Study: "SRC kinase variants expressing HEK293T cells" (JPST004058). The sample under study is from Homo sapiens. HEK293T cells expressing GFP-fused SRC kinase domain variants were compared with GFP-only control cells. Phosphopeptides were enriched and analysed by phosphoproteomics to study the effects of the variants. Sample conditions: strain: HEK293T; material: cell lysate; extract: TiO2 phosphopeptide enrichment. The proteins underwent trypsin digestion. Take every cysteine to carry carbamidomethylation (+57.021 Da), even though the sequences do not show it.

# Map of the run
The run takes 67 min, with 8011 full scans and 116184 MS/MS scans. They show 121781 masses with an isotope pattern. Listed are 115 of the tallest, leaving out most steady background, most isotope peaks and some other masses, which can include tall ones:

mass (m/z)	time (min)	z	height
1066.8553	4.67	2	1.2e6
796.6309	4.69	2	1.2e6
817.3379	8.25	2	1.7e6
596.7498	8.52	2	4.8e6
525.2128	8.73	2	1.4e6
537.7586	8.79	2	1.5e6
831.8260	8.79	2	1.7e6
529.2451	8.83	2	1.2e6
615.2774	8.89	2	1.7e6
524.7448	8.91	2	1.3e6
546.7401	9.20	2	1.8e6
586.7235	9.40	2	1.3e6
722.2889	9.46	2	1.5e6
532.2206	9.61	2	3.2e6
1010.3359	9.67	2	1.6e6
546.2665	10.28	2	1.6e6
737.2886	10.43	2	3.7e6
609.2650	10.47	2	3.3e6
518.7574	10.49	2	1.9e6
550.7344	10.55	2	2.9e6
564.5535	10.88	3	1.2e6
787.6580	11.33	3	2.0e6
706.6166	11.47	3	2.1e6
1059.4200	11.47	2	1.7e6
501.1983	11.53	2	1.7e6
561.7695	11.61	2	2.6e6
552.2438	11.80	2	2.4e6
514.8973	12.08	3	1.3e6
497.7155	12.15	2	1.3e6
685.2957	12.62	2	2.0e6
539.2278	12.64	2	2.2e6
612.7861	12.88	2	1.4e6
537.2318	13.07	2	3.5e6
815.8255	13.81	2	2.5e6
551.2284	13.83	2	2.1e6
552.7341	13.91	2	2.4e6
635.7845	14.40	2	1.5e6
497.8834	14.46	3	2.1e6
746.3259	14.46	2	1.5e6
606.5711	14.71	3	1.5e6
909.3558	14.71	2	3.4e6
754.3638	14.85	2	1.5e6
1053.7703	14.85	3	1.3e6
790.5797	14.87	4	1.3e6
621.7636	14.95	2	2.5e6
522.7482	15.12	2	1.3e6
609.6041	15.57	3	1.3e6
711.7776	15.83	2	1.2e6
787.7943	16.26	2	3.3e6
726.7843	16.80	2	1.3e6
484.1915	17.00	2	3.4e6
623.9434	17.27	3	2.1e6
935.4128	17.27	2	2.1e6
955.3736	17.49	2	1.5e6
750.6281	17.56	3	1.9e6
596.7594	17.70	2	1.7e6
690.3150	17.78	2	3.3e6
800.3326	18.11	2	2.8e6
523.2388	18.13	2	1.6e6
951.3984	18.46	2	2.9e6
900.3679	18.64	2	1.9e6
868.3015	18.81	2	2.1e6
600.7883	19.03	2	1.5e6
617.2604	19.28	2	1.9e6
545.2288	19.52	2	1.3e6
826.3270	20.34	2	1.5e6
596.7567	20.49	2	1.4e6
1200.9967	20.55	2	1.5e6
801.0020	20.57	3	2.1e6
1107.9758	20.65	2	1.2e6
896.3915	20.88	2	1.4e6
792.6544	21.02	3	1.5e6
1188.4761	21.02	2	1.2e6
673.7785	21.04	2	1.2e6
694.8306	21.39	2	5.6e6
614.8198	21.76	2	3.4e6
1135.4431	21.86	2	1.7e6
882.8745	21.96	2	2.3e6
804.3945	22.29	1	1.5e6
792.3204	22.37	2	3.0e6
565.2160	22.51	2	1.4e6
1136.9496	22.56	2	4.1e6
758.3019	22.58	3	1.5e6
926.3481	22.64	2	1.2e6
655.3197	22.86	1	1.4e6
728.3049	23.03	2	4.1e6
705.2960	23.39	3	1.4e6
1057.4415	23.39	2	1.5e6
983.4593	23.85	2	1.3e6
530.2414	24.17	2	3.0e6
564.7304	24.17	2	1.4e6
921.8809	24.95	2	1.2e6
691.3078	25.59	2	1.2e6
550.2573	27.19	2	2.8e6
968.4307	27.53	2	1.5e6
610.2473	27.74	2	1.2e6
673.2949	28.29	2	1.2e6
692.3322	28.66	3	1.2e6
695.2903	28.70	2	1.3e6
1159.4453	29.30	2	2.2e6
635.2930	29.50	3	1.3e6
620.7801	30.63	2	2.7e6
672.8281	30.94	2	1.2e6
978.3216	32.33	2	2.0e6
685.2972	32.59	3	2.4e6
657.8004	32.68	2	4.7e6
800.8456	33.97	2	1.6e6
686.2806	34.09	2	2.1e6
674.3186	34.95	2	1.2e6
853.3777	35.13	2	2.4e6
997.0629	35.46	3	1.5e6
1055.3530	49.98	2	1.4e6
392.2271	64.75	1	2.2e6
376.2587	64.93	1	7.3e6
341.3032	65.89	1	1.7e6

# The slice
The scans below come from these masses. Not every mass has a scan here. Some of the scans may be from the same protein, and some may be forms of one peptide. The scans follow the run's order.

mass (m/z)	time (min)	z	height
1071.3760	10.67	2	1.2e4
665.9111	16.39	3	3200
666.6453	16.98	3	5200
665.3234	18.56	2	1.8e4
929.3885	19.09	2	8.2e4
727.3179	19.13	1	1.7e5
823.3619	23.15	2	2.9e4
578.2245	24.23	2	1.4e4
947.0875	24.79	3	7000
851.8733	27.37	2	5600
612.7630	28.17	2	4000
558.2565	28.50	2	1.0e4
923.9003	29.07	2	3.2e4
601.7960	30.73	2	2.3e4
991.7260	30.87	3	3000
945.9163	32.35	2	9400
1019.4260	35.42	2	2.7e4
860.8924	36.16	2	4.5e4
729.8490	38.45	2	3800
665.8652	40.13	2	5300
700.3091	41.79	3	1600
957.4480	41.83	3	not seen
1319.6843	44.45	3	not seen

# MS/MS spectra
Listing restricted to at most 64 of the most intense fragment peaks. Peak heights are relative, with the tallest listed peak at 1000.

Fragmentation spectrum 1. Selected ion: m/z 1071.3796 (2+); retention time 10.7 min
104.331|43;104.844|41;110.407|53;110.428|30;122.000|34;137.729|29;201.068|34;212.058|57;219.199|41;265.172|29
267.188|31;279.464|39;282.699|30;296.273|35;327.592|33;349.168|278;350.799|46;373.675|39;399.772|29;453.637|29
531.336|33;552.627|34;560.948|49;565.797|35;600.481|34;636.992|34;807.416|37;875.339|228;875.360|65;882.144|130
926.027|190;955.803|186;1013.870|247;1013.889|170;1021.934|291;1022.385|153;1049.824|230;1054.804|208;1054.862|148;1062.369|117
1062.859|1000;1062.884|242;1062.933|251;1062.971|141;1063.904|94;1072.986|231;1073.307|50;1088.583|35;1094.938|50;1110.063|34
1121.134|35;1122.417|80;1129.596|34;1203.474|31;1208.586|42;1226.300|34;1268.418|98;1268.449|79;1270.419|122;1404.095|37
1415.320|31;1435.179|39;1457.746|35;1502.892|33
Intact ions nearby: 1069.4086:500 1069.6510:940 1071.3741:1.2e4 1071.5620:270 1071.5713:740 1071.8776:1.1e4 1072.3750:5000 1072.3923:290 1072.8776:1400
Annotated peaks: none
Ranking: no reliable match

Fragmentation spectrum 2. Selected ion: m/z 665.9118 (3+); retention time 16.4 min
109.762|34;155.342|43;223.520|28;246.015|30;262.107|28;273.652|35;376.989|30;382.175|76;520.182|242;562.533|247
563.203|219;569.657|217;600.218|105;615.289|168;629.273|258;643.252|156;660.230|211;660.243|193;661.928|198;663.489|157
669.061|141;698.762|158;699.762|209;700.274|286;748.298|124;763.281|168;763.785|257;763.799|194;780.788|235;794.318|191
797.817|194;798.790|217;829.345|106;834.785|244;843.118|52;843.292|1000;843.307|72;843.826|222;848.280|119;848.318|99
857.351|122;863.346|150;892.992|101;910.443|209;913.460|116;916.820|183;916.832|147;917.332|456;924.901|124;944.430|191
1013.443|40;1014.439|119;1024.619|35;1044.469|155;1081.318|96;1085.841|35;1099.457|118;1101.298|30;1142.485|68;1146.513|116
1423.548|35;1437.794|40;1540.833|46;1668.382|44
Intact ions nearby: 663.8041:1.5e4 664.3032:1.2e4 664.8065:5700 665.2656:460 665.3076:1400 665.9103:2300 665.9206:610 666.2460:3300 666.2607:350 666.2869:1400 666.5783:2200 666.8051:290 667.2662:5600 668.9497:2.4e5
Annotated peaks: 848.318 = y(6); 698.762 = y(10)++; 763.281 = y(11)++ +E; 843.292 = y(12)++ +C; 562.533 = y(12)+++; 916.832 = y(13)++ +F; 600.218 = b(4); 834.785 = y(12)-NH3++; 660.230 = p-NH3+++; 763.785 = y(11)++ M+1
Ranking:
1) YFCENCHHY(ph)TEAER (prob. 0.90)
Protein: Ubiquitin carboxyl-terminal hydrolase 1 (USP1, O94782)

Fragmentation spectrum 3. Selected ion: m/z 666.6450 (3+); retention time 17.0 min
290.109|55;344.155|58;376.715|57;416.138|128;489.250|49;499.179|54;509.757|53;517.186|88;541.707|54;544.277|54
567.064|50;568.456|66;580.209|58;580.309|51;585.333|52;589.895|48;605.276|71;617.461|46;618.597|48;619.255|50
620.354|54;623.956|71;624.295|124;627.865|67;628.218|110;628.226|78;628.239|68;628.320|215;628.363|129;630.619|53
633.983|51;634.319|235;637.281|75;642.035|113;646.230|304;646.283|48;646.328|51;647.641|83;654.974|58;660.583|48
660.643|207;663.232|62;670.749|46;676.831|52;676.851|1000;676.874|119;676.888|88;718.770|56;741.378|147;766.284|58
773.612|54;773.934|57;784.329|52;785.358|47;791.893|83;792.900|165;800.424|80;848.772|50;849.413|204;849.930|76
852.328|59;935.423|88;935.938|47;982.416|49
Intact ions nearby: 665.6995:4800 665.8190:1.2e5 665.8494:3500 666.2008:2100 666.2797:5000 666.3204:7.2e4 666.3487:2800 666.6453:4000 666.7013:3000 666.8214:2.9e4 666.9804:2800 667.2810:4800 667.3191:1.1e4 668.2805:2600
Annotated peaks: 544.277 = y(9)++; 628.320 = y(11)++ +PA; 676.851 = y(12)++ +P; 741.378 = y(13)++ +E; 791.893 = y(14)++ +T; 849.413 = y(15)++ +D; 935.423 = y(17)++ +GD; 623.956 = y(17)+++; 416.138 = b(5); 517.186 = b(6) +T; 646.230 = b(7) +E; 982.416 = b(11); 627.865 = y(12)-H3PO4++; 800.424 = y(15)-H3PO4++; 499.179 = b(6)-H2O; 628.218 = b(7)-H2O; 633.983 = p-H3PO4+++; 660.643 = p-H2O+++; 624.295 = y(17)+++ M+1
Ranking:
1) GAGDDTEPPAAPARPRS(ph)PR (prob. 0.90)
Protein: Voltage-dependent calcium channel beta subunit-associated regulatory protein (CBARP, Q8N350)

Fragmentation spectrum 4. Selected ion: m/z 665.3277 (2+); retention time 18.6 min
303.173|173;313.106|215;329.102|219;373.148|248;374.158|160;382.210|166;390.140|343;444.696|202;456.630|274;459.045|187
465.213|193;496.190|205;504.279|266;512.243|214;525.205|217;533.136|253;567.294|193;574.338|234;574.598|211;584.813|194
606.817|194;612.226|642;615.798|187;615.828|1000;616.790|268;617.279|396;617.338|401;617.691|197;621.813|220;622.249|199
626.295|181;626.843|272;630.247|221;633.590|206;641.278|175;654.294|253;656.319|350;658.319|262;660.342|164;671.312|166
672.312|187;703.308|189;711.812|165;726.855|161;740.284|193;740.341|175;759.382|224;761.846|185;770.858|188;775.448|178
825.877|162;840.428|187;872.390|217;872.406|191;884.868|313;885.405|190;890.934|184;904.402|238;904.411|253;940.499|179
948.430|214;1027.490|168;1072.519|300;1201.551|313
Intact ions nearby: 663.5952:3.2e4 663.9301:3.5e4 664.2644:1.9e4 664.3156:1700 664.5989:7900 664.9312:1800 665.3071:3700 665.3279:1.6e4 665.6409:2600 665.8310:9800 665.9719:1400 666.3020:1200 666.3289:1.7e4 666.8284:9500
Annotated peaks: 390.140 = y(2) +Y(ph)K; 671.312 = y(5) +PAI; 872.390 = y(7) +NS; 1072.519 = y(9) +TV; 1201.551 = y(10) +E; 940.499 = b(9); 654.294 = y(5)-NH3; 740.341 = y(6)-H2O; 656.319 = p-H2O++
Ranking:
1) KETVNSPAIY(ph)K (prob. 0.99)
Protein: Probable U3 small nucleolar RNA-associated protein 11 (UTP11, Q9Y3A2)

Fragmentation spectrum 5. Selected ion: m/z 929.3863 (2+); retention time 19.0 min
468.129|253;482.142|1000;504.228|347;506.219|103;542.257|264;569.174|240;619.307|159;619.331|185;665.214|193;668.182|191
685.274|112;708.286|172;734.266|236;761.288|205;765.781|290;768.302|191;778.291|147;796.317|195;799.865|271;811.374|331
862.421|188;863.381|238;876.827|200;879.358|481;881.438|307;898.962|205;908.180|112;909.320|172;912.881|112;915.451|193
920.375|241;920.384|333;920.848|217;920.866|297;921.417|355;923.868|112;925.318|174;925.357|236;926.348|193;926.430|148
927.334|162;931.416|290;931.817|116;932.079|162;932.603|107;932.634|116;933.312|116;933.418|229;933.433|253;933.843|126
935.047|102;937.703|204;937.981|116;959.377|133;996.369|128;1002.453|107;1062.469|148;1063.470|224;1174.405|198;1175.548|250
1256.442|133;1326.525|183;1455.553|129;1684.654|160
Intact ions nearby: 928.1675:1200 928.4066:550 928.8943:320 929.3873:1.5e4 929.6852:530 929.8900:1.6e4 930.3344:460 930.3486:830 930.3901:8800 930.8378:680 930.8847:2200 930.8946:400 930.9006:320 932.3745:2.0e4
Annotated peaks: 619.307 = y(5); 933.433 = y(8) +ANE; 1062.469 = y(9) +E; 1175.548 = y(10) +I; 482.142 = b(3) +THY(ph); 569.174 = b(4) +S; 796.317 = b(6) +NI; 925.357 = b(7) +E; 996.369 = b(8) +A; 1326.525 = b(11) +NES; 1455.553 = b(12) +E; 665.214 = b(5)-H2O; 778.291 = b(6)-H2O; 920.384 = p-H2O++; 920.866 = p-NH3++; 468.129 = internal HY(ph)S
Ranking:
1) THY(ph)SNIEANESEEVR (prob. 0.99)
Protein: Calpain small subunit 1 (CAPNS1, P04632)

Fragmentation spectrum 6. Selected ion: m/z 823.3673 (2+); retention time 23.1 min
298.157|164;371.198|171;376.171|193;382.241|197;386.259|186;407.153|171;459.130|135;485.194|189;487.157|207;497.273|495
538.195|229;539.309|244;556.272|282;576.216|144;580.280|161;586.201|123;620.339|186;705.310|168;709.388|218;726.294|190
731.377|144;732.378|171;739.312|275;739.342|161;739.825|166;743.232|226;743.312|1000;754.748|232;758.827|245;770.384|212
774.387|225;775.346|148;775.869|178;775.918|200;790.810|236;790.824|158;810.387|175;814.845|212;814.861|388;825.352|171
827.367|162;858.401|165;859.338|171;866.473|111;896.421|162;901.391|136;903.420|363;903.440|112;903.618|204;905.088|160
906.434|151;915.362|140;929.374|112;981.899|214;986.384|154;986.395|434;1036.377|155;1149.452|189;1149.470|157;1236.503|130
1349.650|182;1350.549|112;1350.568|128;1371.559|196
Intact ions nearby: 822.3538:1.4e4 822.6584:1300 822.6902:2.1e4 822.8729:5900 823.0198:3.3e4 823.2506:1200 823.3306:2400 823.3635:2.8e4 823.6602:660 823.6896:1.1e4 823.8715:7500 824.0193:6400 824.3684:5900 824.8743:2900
Annotated peaks: 743.312 = y(5); 915.362 = y(7) +GD; 986.395 = y(8) +A; 1149.470 = y(9) +Y; 1236.503 = y(10) +S; 739.312 = y(12)++ +QL; 497.273 = b(5); 731.377 = b(7) +YA; 903.420 = b(9) +GD; 1371.559 = b(12) +PQY(ph); 726.294 = y(5)-NH3; 485.194 = y(8)-NH3++; 770.384 = b(8)-H2O; 774.387 = p-H3PO4++; 814.861 = p-NH3++; 407.153 = internal YAGD
Ranking:
1) PAQLSYAGDPQY(ph)QK (prob. 0.99)
Protein: Ribonuclease 3 (DROSHA, Q9NRR4)

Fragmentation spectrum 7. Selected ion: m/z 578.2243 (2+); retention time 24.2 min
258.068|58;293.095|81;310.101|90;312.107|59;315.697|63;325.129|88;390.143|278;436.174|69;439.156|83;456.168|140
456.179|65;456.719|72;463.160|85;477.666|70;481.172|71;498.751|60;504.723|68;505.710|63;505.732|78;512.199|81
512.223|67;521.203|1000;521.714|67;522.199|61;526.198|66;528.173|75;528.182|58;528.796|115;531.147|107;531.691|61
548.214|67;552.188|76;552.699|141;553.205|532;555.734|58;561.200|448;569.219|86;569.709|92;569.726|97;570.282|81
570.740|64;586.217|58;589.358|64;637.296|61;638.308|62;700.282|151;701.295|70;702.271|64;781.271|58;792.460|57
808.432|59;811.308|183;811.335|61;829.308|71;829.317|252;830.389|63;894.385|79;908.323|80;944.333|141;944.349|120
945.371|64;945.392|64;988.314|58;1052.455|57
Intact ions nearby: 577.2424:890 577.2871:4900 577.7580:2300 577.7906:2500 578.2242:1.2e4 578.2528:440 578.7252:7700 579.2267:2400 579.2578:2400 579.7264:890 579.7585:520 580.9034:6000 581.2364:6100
Annotated peaks: 390.143 = y(2) +Y(ph)K; 553.205 = y(3) +Y; 700.282 = y(4) +F; 829.317 = y(5) +E; 944.349 = y(6) +D; 521.203 = y(7)++ +P; 456.168 = b(4); 811.308 = y(5)-H2O; 512.199 = y(7)-H2O++; 310.101 = b(3)-NH3; 586.217 = b(5)-NH3; 569.219 = p-H2O++; 569.709 = p-NH3++; 569.726 = p-H2O++ M+1
Ranking:
1) NPDEFYY(ph)K (prob. 0.95)
Protein: Probable U3 small nucleolar RNA-associated protein 11 (UTP11, Q9Y3A2)

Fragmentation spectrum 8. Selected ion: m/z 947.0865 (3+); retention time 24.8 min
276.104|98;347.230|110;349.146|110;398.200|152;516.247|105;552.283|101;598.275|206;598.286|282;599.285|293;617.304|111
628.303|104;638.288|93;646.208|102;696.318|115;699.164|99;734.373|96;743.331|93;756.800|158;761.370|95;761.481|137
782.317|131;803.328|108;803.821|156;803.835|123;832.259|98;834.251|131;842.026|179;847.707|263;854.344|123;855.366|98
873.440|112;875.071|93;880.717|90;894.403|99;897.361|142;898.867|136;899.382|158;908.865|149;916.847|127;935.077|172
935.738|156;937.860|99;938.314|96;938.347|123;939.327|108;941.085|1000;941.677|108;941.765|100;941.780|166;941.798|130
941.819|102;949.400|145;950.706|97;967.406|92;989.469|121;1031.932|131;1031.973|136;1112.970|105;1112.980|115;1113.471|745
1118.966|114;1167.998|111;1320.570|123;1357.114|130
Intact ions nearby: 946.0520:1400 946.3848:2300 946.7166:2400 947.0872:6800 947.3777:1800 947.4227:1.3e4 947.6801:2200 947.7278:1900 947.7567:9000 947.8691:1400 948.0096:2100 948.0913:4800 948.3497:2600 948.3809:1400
Annotated peaks: 347.230 = y(3) +SLK; 873.440 = y(8); 803.328 = y(14)++; 967.406 = y(17)++ +VQT; 1112.970 = y(19)++ +YQ; 1320.570 = y(23)++; 880.717 = y(23)+++; 516.247 = b(5); 908.865 = y(16)-H2O++; 598.286 = b(6)-NH3; 941.085 = p-H2O+++; 803.835 = y(14)++ M+1
Ranking:
1) QATTNVYQVQTGSEY(ph)TDTSNHSSLK (prob. 0.80)
Protein: ARF GTPase-activating protein GIT2 (GIT2, Q14161), if the peptide is right

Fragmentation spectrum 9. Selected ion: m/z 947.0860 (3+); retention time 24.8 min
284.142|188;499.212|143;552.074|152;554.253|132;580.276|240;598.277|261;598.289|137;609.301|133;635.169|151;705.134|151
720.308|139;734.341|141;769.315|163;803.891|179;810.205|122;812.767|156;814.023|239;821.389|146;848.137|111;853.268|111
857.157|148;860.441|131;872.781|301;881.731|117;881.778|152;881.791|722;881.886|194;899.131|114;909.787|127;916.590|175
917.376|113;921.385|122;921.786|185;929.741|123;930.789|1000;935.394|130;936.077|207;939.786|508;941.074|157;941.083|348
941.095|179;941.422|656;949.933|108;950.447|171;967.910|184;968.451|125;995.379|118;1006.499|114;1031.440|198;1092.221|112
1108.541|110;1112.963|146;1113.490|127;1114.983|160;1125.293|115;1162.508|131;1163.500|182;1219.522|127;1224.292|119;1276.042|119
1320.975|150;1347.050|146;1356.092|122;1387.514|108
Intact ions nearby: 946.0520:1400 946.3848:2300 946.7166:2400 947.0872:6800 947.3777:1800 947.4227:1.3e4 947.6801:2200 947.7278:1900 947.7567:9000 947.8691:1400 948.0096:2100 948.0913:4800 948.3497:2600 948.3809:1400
Annotated peaks: 1031.440 = y(18)++; 1112.963 = y(19)++ +Y; 1162.508 = y(20)++ +V; 1219.522 = y(21)++ +N; 1356.092 = y(24)++ +ATT; 1347.050 = b(24)++; 499.212 = b(5)-NH3; 598.289 = b(6)-NH3; 941.083 = p-H2O+++; 941.422 = p-NH3+++
Ranking:
1) QATTNVYQVQTGSEY(ph)TDTSNHSSLK (prob. 0.50)
2) QATTNVY(ph)QVQTGSEYTDTSNHSSLK (prob. 0.10)
3) QATTNVYQVQTGSEYTDTSNHS(ph)SLK (prob. 0.10)
4) QATTNVYQVQTGSEYTDTSNHSS(ph)LK (prob. 0.05)
The peaks do not settle the modification site.
Protein: ARF GTPase-activating protein GIT2 (GIT2, Q14161), if the peptide is right

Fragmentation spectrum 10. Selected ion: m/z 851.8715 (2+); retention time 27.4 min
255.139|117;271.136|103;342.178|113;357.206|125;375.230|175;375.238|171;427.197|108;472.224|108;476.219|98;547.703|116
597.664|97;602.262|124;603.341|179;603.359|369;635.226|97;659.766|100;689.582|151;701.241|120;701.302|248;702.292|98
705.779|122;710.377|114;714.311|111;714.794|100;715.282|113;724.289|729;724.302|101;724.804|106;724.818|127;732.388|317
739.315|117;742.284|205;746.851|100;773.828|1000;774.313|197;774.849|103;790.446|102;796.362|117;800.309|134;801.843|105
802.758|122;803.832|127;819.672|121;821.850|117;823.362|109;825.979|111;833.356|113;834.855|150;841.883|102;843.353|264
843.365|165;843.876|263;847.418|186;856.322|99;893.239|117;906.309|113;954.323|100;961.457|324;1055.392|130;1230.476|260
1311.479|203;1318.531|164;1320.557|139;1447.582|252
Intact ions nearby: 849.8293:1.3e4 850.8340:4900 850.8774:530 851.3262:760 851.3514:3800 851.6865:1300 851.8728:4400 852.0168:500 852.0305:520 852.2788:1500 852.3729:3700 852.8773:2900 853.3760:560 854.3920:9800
Annotated peaks: 375.238 = y(3) +SIR; 603.341 = y(5) +EV; 732.388 = y(6) +E; 847.418 = y(7) +D; 961.457 = y(8) +N; 1318.531 = y(10) +NY(ph); 659.766 = y(10)++; 1447.582 = y(11) +E; 724.289 = y(11)++; 773.828 = y(12)++ +V; 823.362 = y(13)++ +V; 742.284 = b(6); 856.322 = b(7) +N; 472.224 = y(8)-H2O++; 715.282 = y(11)-H2O++; 954.323 = b(8)-NH3; 1311.479 = b(11)-NH3; 843.353 = p-NH3++
Ranking:
1) GVVENY(ph)NDEEVSIR (prob. 0.99)
Protein: Ubiquitin carboxyl-terminal hydrolase 1 (USP1, O94782)

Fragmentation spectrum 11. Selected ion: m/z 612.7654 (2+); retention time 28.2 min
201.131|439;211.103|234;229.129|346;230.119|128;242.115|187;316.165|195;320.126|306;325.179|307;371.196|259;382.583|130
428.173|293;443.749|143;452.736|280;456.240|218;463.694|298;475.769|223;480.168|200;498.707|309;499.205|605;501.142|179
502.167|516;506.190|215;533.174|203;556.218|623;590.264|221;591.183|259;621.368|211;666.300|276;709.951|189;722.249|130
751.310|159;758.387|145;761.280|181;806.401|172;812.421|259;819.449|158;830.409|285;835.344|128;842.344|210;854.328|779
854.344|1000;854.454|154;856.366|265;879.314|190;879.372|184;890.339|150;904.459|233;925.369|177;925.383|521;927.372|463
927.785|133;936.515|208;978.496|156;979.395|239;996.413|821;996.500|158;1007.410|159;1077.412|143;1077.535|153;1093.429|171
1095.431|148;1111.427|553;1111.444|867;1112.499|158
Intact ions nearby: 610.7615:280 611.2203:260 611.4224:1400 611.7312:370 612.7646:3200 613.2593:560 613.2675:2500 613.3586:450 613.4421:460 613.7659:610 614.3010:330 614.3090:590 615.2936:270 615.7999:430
Annotated peaks: 854.328 = y(6); 925.369 = y(7) +A; 996.413 = y(8) +A; 498.707 = y(8)++; 1111.427 = y(9) +D; 556.218 = y(9)++; 371.196 = b(4); 761.280 = b(6) +Y(ph)F; 890.339 = b(7) +E; 979.395 = y(8)-NH3; 1093.429 = y(9)-H2O; 591.183 = internal AY(ph)FE
Ranking:
1) IDAAY(ph)FETSK (prob. 0.98)
Protein: Gamma-tubulin complex component 3 (TUBGCP3, Q96CW5)

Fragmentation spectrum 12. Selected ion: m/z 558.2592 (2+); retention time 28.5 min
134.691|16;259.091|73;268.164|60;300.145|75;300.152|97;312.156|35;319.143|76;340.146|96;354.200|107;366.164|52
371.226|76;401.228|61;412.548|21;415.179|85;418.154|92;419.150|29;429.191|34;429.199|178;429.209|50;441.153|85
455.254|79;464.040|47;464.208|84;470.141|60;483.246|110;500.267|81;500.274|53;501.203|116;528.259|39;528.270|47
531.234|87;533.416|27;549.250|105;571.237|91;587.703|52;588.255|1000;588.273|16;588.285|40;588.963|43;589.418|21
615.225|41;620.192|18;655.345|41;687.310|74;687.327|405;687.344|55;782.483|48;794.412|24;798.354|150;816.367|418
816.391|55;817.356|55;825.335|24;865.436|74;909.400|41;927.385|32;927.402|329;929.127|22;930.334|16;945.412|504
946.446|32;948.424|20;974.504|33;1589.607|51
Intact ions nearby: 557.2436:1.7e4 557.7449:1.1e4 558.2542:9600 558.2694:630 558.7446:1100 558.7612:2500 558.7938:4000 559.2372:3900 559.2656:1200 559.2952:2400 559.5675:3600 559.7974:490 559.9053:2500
Annotated peaks: 418.154 = y(2) +Y(ph)R; 531.234 = y(3) +I; 588.255 = y(4) +G; 687.327 = y(5) +V; 816.367 = y(6) +E; 945.412 = y(7) +E; 300.152 = b(3) +GIE; 429.199 = b(4) +E; 528.270 = b(5) +V; 798.354 = y(6)-H2O; 927.402 = y(7)-H2O; 464.208 = y(7)-H2O++; 500.274 = a(5); 549.250 = p-H2O++; 259.091 = internal EE
Ranking:
1) GIEEVGIY(ph)R (prob. 0.99)
Protein: Active breakpoint cluster region-related protein (ABR, Q12979)

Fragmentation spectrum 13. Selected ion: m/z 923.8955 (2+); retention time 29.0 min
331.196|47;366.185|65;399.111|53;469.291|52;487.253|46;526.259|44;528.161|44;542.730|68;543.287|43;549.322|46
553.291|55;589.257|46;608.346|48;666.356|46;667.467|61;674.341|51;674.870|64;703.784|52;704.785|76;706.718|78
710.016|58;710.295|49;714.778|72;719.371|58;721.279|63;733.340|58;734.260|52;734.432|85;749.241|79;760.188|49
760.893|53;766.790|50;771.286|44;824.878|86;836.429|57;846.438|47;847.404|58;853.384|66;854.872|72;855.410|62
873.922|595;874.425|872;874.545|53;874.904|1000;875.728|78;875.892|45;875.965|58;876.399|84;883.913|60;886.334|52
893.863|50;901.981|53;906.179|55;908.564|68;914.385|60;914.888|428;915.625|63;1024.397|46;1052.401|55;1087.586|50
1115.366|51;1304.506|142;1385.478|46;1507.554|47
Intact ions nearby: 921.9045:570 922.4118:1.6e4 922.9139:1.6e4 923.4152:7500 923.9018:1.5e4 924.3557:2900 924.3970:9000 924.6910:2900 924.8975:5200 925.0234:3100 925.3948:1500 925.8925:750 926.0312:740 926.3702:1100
Annotated peaks: 666.356 = y(5); 1304.506 = y(9); 543.287 = b(5); 710.295 = b(6) +S(ph); 1052.401 = b(8) +Y(ph)V; 704.785 = y(11)-H3PO4++; 526.259 = b(5)-NH3; 1024.397 = a(8); 874.904 = p-H3PO4++; 914.888 = p-H2O++
Ranking:
1) ALRSDS(ph)Y(ph)VELSQYR (prob. 0.85)
Protein: Nuclear cap-binding protein subunit 2 (NCBP2, P52298)

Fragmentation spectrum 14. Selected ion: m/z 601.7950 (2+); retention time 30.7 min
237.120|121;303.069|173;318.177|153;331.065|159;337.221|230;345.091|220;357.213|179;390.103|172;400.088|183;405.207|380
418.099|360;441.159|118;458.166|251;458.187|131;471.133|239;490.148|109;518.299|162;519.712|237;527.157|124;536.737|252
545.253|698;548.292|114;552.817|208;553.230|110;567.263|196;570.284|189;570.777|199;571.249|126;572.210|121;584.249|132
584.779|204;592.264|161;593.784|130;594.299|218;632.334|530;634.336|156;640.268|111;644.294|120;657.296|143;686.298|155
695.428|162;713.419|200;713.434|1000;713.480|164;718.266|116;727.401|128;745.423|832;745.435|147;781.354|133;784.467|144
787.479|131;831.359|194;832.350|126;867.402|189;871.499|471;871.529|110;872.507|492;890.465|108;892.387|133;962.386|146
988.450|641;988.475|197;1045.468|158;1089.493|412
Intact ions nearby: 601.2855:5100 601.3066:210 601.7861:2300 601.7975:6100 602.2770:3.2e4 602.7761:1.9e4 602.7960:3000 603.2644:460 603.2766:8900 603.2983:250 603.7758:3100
Annotated peaks: 318.177 = y(3) +GNK; 405.207 = y(4) +S; 518.299 = y(5) +L; 632.334 = y(6) +N; 745.423 = y(7) +L; 988.450 = y(8) +Y(ph); 1089.493 = y(9) +T; 545.253 = y(9)++; 458.166 = b(3) +LTY(ph); 571.249 = b(4) +L; 727.401 = y(7)-H2O; 536.737 = y(9)-NH3++; 781.354 = b(6)-NH3; 867.402 = b(7)-H2O; 552.817 = p-H3PO4++; 572.210 = internal TY(ph)LN; 584.249 = internal Y(ph)LNL
Ranking:
1) LTY(ph)LNLSGNK (prob. 0.99)
Protein: Acidic leucine-rich nuclear phosphoprotein 32 family member E (ANP32E, Q9BTT0)

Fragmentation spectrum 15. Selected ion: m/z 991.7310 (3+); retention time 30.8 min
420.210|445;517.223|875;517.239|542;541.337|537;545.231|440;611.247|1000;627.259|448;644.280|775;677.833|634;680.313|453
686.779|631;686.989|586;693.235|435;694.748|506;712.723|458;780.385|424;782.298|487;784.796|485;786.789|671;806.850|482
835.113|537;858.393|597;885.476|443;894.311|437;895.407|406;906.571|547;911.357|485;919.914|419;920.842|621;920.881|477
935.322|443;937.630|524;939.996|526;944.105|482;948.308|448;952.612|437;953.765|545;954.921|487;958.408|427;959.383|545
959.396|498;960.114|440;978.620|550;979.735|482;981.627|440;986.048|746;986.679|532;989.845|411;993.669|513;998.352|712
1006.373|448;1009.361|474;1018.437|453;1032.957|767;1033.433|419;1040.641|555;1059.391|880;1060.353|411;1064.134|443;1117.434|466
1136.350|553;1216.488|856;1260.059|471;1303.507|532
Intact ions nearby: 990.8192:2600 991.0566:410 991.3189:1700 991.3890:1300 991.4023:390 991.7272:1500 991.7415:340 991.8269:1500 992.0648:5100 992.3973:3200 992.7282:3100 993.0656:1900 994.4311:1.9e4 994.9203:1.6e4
Annotated peaks: 712.723 = b(11)++; 948.308 = b(15)++
Ranking:
1) CTHSENY(ph)YSSDPMDQVGDSTVVGTSR as its M+1 isotope (prob. 0.15)
2) CTHSENYY(ph)SSDPMDQVGDSTVVGTSR as its M+1 isotope (prob. 0.10)
The peaks do not settle the modification site.
Protein: Ribonuclease 3 (DROSHA, Q9NRR4), if the peptide is right

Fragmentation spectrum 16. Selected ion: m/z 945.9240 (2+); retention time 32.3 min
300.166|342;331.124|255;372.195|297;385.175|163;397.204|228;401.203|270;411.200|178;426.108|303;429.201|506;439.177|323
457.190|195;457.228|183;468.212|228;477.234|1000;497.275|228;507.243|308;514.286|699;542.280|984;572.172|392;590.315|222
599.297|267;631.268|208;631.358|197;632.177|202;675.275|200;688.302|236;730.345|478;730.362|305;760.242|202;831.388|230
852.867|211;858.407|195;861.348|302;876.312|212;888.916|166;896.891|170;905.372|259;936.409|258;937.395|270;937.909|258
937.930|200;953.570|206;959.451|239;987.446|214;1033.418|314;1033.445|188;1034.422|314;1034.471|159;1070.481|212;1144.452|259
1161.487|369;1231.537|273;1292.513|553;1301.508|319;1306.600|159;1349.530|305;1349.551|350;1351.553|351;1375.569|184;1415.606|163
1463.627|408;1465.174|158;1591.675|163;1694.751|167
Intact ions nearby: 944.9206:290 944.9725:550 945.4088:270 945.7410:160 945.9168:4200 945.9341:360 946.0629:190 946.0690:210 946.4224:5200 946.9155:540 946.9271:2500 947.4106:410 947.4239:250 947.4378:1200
Annotated peaks: 477.234 = y(4); 590.315 = y(5) +I; 1033.418 = y(8) +EY(ph)A; 1161.487 = y(9) +Q; 1292.513 = y(10) +M; 1349.551 = y(11) +G; 675.275 = y(11)++; 1591.675 = y(13) +EL; 429.201 = b(4); 542.280 = b(5) +L; 599.297 = b(6) +G; 730.345 = b(7) +M; 858.407 = b(8) +Q; 987.446 = b(9) +E; 1301.508 = b(11) +Y(ph)A; 1144.452 = y(9)-NH3; 401.203 = a(4); 514.286 = a(5); 959.451 = a(9); 937.395 = p-NH3++; 331.124 = internal TND; 572.172 = internal QEY(ph)A; 632.177 = internal MQEY(ph); 1034.422 = y(8) M+1
Ranking:
1) VAEELGMQEY(ph)AITNDK (prob. 0.90)
Protein: Ribonuclease 3 (DROSHA, Q9NRR4)

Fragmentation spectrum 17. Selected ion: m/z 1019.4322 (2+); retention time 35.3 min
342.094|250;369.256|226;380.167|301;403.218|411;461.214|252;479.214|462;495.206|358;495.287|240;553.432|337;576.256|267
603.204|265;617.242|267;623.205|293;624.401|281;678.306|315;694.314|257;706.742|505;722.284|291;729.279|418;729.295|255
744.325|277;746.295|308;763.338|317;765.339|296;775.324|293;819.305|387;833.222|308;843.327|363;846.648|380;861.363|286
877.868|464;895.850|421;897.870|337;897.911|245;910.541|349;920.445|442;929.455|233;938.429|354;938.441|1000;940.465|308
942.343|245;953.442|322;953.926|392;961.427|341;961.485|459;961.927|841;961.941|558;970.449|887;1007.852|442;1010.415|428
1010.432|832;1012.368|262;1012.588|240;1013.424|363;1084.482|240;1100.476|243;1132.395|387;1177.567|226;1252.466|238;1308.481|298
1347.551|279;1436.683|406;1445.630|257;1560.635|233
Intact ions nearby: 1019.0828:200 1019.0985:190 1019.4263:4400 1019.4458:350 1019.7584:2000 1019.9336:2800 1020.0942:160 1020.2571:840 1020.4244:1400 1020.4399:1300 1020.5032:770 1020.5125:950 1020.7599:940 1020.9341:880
Annotated peaks: 938.441 = y(8); 1177.567 = y(11) +PAA; 1445.630 = y(13) +TS(ph); 1560.635 = y(14) +D; 694.314 = b(6); 920.445 = y(8)-H2O; 763.338 = b(7)-H3PO4; 1012.368 = b(9)-NH3; 970.449 = p-H3PO4++; 1010.432 = p-H2O++; 479.214 = internal YVDT
Ranking:
1) QSYVDTS(ph)PAAPVSYADMR (prob. 0.85)
Protein: Insulin receptor substrate 1 (IRS1, P35568)

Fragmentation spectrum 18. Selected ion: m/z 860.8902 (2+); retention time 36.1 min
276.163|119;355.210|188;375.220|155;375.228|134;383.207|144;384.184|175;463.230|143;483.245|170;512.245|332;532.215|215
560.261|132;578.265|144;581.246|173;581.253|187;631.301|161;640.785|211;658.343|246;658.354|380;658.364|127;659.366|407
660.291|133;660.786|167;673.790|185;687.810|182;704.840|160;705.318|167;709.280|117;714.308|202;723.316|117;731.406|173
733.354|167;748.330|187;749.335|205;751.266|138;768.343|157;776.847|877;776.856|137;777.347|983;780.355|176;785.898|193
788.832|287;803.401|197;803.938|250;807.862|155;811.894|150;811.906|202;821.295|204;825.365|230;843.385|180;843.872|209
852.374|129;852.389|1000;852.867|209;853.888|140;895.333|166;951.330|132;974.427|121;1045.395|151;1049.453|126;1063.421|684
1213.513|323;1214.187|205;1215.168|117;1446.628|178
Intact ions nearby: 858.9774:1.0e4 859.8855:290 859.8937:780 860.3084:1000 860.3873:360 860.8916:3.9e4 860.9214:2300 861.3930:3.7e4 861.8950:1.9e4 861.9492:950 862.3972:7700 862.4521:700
Annotated peaks: 375.220 = y(3) +VEK; 658.354 = y(5) +PW; 640.785 = y(9)++; 748.330 = y(12)++ +SAG; 776.847 = y(13)++ +G; 825.365 = y(14)++ +P; 384.184 = b(5); 578.265 = b(7) +GH; 821.295 = b(8) +Y(ph); 1063.421 = b(10) +EL; 532.215 = b(10)++; 673.790 = b(12)++ +PW; 723.316 = b(13)++ +V; 660.291 = y(10)-H2O++; 660.786 = y(10)-NH3++; 768.343 = y(13)-NH3++; 560.261 = b(7)-H2O; 1045.395 = b(10)-H2O; 714.308 = b(13)-H2O++; 811.906 = p-H3PO4++; 852.374 = p-NH3++; 383.207 = internal PWV; 777.347 = y(13)++ M+1
Ranking:
1) APGSAGHY(ph)ELPWVEK (prob. 0.99)
Protein: Replication factor C subunit 2 (RFC2, P35250)

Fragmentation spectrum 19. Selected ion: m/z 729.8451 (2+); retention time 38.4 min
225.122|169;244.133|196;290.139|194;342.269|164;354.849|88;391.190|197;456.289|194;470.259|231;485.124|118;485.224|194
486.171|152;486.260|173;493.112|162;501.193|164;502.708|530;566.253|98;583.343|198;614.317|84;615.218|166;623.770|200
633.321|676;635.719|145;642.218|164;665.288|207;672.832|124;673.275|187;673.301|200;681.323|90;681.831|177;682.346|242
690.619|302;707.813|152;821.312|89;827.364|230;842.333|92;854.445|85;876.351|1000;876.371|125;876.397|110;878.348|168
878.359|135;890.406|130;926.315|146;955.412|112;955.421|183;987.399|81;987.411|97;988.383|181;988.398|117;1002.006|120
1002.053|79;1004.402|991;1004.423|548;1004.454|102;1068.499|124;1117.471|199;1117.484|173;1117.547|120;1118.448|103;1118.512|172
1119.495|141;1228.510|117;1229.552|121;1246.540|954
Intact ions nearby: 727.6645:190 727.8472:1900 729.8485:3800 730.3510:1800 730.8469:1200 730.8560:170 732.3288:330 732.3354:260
Annotated peaks: 391.190 = y(3) +TDR; 633.321 = y(5) +EL; 876.351 = y(6) +Y(ph); 1004.402 = y(7) +Q; 502.708 = y(7)++; 1117.484 = y(8) +I; 1246.540 = y(9) +E; 623.770 = y(9)++; 673.301 = y(10)++ +V; 583.343 = b(5); 955.421 = b(7) +Y(ph)E; 1068.499 = b(8) +L; 486.260 = y(4)-H2O; 987.399 = y(7)-NH3; 1228.510 = y(9)-H2O; 470.259 = internal VEIQ
Ranking:
1) LVEIQY(ph)ELTDR (prob. 0.99)
Protein: ARF GTPase-activating protein GIT2 (GIT2, Q14161)

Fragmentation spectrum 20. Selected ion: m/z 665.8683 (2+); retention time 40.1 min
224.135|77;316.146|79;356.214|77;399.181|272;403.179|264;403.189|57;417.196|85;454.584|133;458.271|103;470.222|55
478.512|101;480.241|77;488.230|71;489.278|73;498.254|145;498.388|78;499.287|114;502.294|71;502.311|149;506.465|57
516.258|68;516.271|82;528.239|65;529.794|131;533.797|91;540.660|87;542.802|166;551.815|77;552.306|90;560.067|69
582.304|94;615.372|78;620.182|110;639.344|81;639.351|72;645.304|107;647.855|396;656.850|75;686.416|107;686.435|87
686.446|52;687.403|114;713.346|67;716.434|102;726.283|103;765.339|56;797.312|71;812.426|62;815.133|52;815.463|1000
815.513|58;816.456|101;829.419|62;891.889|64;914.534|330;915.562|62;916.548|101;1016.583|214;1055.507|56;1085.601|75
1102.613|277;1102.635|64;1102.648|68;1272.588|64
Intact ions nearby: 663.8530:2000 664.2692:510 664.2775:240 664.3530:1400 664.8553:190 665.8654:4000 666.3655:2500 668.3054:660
Annotated peaks: 502.294 = y(4); 615.372 = y(5) +L; 686.416 = y(6) +A; 815.463 = y(7) +E; 914.534 = y(8) +V; 1102.613 = y(10) +ST; 551.815 = y(10)++; 316.146 = b(3) +DLS; 417.196 = b(4) +T; 516.271 = b(5) +V; 645.304 = b(6) +E; 829.419 = b(8) +AL; 499.287 = y(9)-H2O++; 1085.601 = y(10)-NH3; 542.802 = y(10)-H2O++; 399.181 = b(4)-H2O; 498.254 = b(5)-H2O; 656.850 = p-H2O++
Ranking:
1) DLSTVEALQNLK (prob. 0.99)
Protein: Acidic leucine-rich nuclear phosphoprotein 32 family member E (ANP32E, Q9BTT0)

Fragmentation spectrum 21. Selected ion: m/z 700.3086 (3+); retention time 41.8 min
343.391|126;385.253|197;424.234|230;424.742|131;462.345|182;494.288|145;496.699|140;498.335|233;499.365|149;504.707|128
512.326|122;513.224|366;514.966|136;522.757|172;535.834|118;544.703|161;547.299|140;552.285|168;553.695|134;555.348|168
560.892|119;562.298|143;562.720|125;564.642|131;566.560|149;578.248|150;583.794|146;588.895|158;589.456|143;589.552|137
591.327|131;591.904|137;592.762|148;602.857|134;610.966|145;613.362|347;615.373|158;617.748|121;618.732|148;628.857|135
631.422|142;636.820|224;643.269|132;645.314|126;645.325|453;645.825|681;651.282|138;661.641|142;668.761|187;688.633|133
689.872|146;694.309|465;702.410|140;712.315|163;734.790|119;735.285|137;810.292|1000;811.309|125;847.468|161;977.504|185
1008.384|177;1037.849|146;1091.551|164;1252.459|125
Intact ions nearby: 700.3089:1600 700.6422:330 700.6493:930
Annotated peaks: 385.253 = y(3) +PLR; 498.335 = y(4) +L; 613.362 = y(5) +D; 847.468 = y(7) +FS; 424.234 = y(7)++; 1091.551 = y(9) +DE; 645.325 = y(11)++ +PT; 810.292 = b(6); 1008.384 = b(8) +PT; 504.707 = b(8)++; 1252.459 = b(10) +DE; 636.820 = y(11)-NH3++; 712.315 = b(6)-H3PO4; 513.224 = b(9)-H3PO4++; 553.695 = b(9)-NH3++; 651.282 = b(11)-H3PO4++; 734.790 = b(12)-H2O++; 735.285 = b(12)-NH3++; 694.309 = p-H2O+++; 645.825 = y(11)++ M+1
Ranking:
1) RWS(ph)GNEPTDEFSDLPLR (prob. 0.90)
Protein: DISP complex protein LRCH3 (LRCH3, Q96II8)

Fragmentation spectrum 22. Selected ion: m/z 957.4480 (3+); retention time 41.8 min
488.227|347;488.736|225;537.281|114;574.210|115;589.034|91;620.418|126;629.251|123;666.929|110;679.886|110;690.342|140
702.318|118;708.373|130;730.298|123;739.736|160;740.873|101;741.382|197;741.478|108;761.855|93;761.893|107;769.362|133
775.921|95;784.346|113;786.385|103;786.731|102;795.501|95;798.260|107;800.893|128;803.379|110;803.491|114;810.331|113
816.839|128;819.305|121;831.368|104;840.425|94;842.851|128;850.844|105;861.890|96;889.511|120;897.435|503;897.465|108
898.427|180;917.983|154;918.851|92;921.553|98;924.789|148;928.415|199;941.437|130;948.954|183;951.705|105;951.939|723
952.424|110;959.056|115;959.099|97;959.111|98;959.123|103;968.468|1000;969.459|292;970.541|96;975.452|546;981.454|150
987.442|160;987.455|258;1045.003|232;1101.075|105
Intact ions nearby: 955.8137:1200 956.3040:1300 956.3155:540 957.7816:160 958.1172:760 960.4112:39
Annotated peaks: 537.281 = y(5); 975.452 = y(9); 488.227 = y(9)++; 740.873 = y(14)++; 951.939 = y(18)++; 987.455 = y(19)++ +A; 574.210 = b(6); 784.346 = b(8) +PI; 897.435 = b(9) +L; 968.468 = b(10) +A; 924.789 = p-H3PO4+++
Ranking:
1) AGSNEDPILAPSGT(ph)PPPTIPPDETFGGR (prob. 0.80)
2) AGSNEDPILAPS(ph)GTPPPTIPPDETFGGR (prob. 0.10)
The peaks do not settle the modification site.
Protein: Proline-, glutamic acid- and leucine-rich protein 1 (PELP1, Q8IZL8)

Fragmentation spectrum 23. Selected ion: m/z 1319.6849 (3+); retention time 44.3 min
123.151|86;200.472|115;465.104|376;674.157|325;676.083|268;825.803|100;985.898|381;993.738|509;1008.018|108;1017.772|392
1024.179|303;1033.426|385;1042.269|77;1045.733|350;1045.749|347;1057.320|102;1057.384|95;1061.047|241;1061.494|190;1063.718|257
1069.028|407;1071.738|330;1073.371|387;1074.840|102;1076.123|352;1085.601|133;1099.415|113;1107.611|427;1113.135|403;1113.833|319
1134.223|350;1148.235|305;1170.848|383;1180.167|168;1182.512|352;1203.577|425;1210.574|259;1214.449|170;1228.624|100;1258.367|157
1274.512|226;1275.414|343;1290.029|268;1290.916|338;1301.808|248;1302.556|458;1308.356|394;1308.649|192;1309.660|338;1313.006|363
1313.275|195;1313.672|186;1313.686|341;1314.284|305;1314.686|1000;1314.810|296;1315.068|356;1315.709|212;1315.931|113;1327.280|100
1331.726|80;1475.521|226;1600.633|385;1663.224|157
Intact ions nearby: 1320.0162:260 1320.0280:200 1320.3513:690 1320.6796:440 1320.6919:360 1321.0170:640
Annotated peaks: none
Ranking: unidentified

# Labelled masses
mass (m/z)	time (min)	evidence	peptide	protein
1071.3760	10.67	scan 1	unknown	-
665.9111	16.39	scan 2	YFCENCHHY(ph)TEAER	USP1
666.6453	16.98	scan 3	GAGDDTEPPAAPARPRS(ph)PR	CBARP
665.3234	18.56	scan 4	KETVNSPAIY(ph)K	UTP11
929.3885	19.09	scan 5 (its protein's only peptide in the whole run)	THY(ph)SNIEANESEEVR	CAPNS1 (rests on one peptide)
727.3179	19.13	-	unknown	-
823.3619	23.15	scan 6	PAQLSYAGDPQY(ph)QK	DROSHA
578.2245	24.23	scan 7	NPDEFYY(ph)K	UTP11
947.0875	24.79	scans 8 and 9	QATTNVYQVQTGSEY(ph)TDTSNHSSLK (uncertain)	GIT2, if the peptide is right
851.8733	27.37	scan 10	GVVENY(ph)NDEEVSIR	USP1
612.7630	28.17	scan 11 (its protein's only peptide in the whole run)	IDAAY(ph)FETSK	TUBGCP3 (rests on one peptide)
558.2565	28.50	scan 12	GIEEVGIY(ph)R	ABR
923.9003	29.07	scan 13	ALRSDS(ph)Y(ph)VELSQYR	NCBP2
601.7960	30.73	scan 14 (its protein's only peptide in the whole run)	LTY(ph)LNLSGNK	ANP32E (rests on one peptide)
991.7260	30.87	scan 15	CTHSENY(ph)YSSDPMDQVGDSTVVGTSR as its M+1 isotope (only a guess)	DROSHA, if the peptide is right
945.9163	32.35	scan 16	VAEELGMQEY(ph)AITNDK	DROSHA
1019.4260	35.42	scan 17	QSYVDTS(ph)PAAPVSYADMR	IRS1
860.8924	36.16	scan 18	APGSAGHY(ph)ELPWVEK	RFC2
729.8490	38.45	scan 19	LVEIQY(ph)ELTDR	GIT2
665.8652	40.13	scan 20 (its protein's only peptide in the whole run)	DLSTVEALQNLK	ANP32E (rests on one peptide)
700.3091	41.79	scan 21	RWS(ph)GNEPTDEFSDLPLR	LRCH3
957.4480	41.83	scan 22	AGSNEDPILAPSGT(ph)PPPTIPPDETFGGR (site uncertain)	PELP1
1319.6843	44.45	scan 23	unknown	-

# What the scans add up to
- Scans 2 and 10: 2 peptides of Ubiquitin carboxyl-terminal hydrolase 1 (USP1, O94782). These scans cover residues 504-517 and 634-647 of its 785 residues.
- Scans 4 and 7: 2 peptides of Probable U3 small nucleolar RNA-associated protein 11 (UTP11, Q9Y3A2). These scans cover residues 62-69 and 236-246 of its 253 residues.
- Scans 6 and 16: 2 peptides of Ribonuclease 3 (DROSHA, Q9NRR4). These scans cover residues 779-792 and 1190-1205 of its 1374 residues. Scan 15 may belong here too.
- Scans 14 and 20: 2 peptides of Acidic leucine-rich nuclear phosphoprotein 32 family member E (ANP32E, Q9BTT0). These scans cover residues 90-99 and 102-113 of its 268 residues.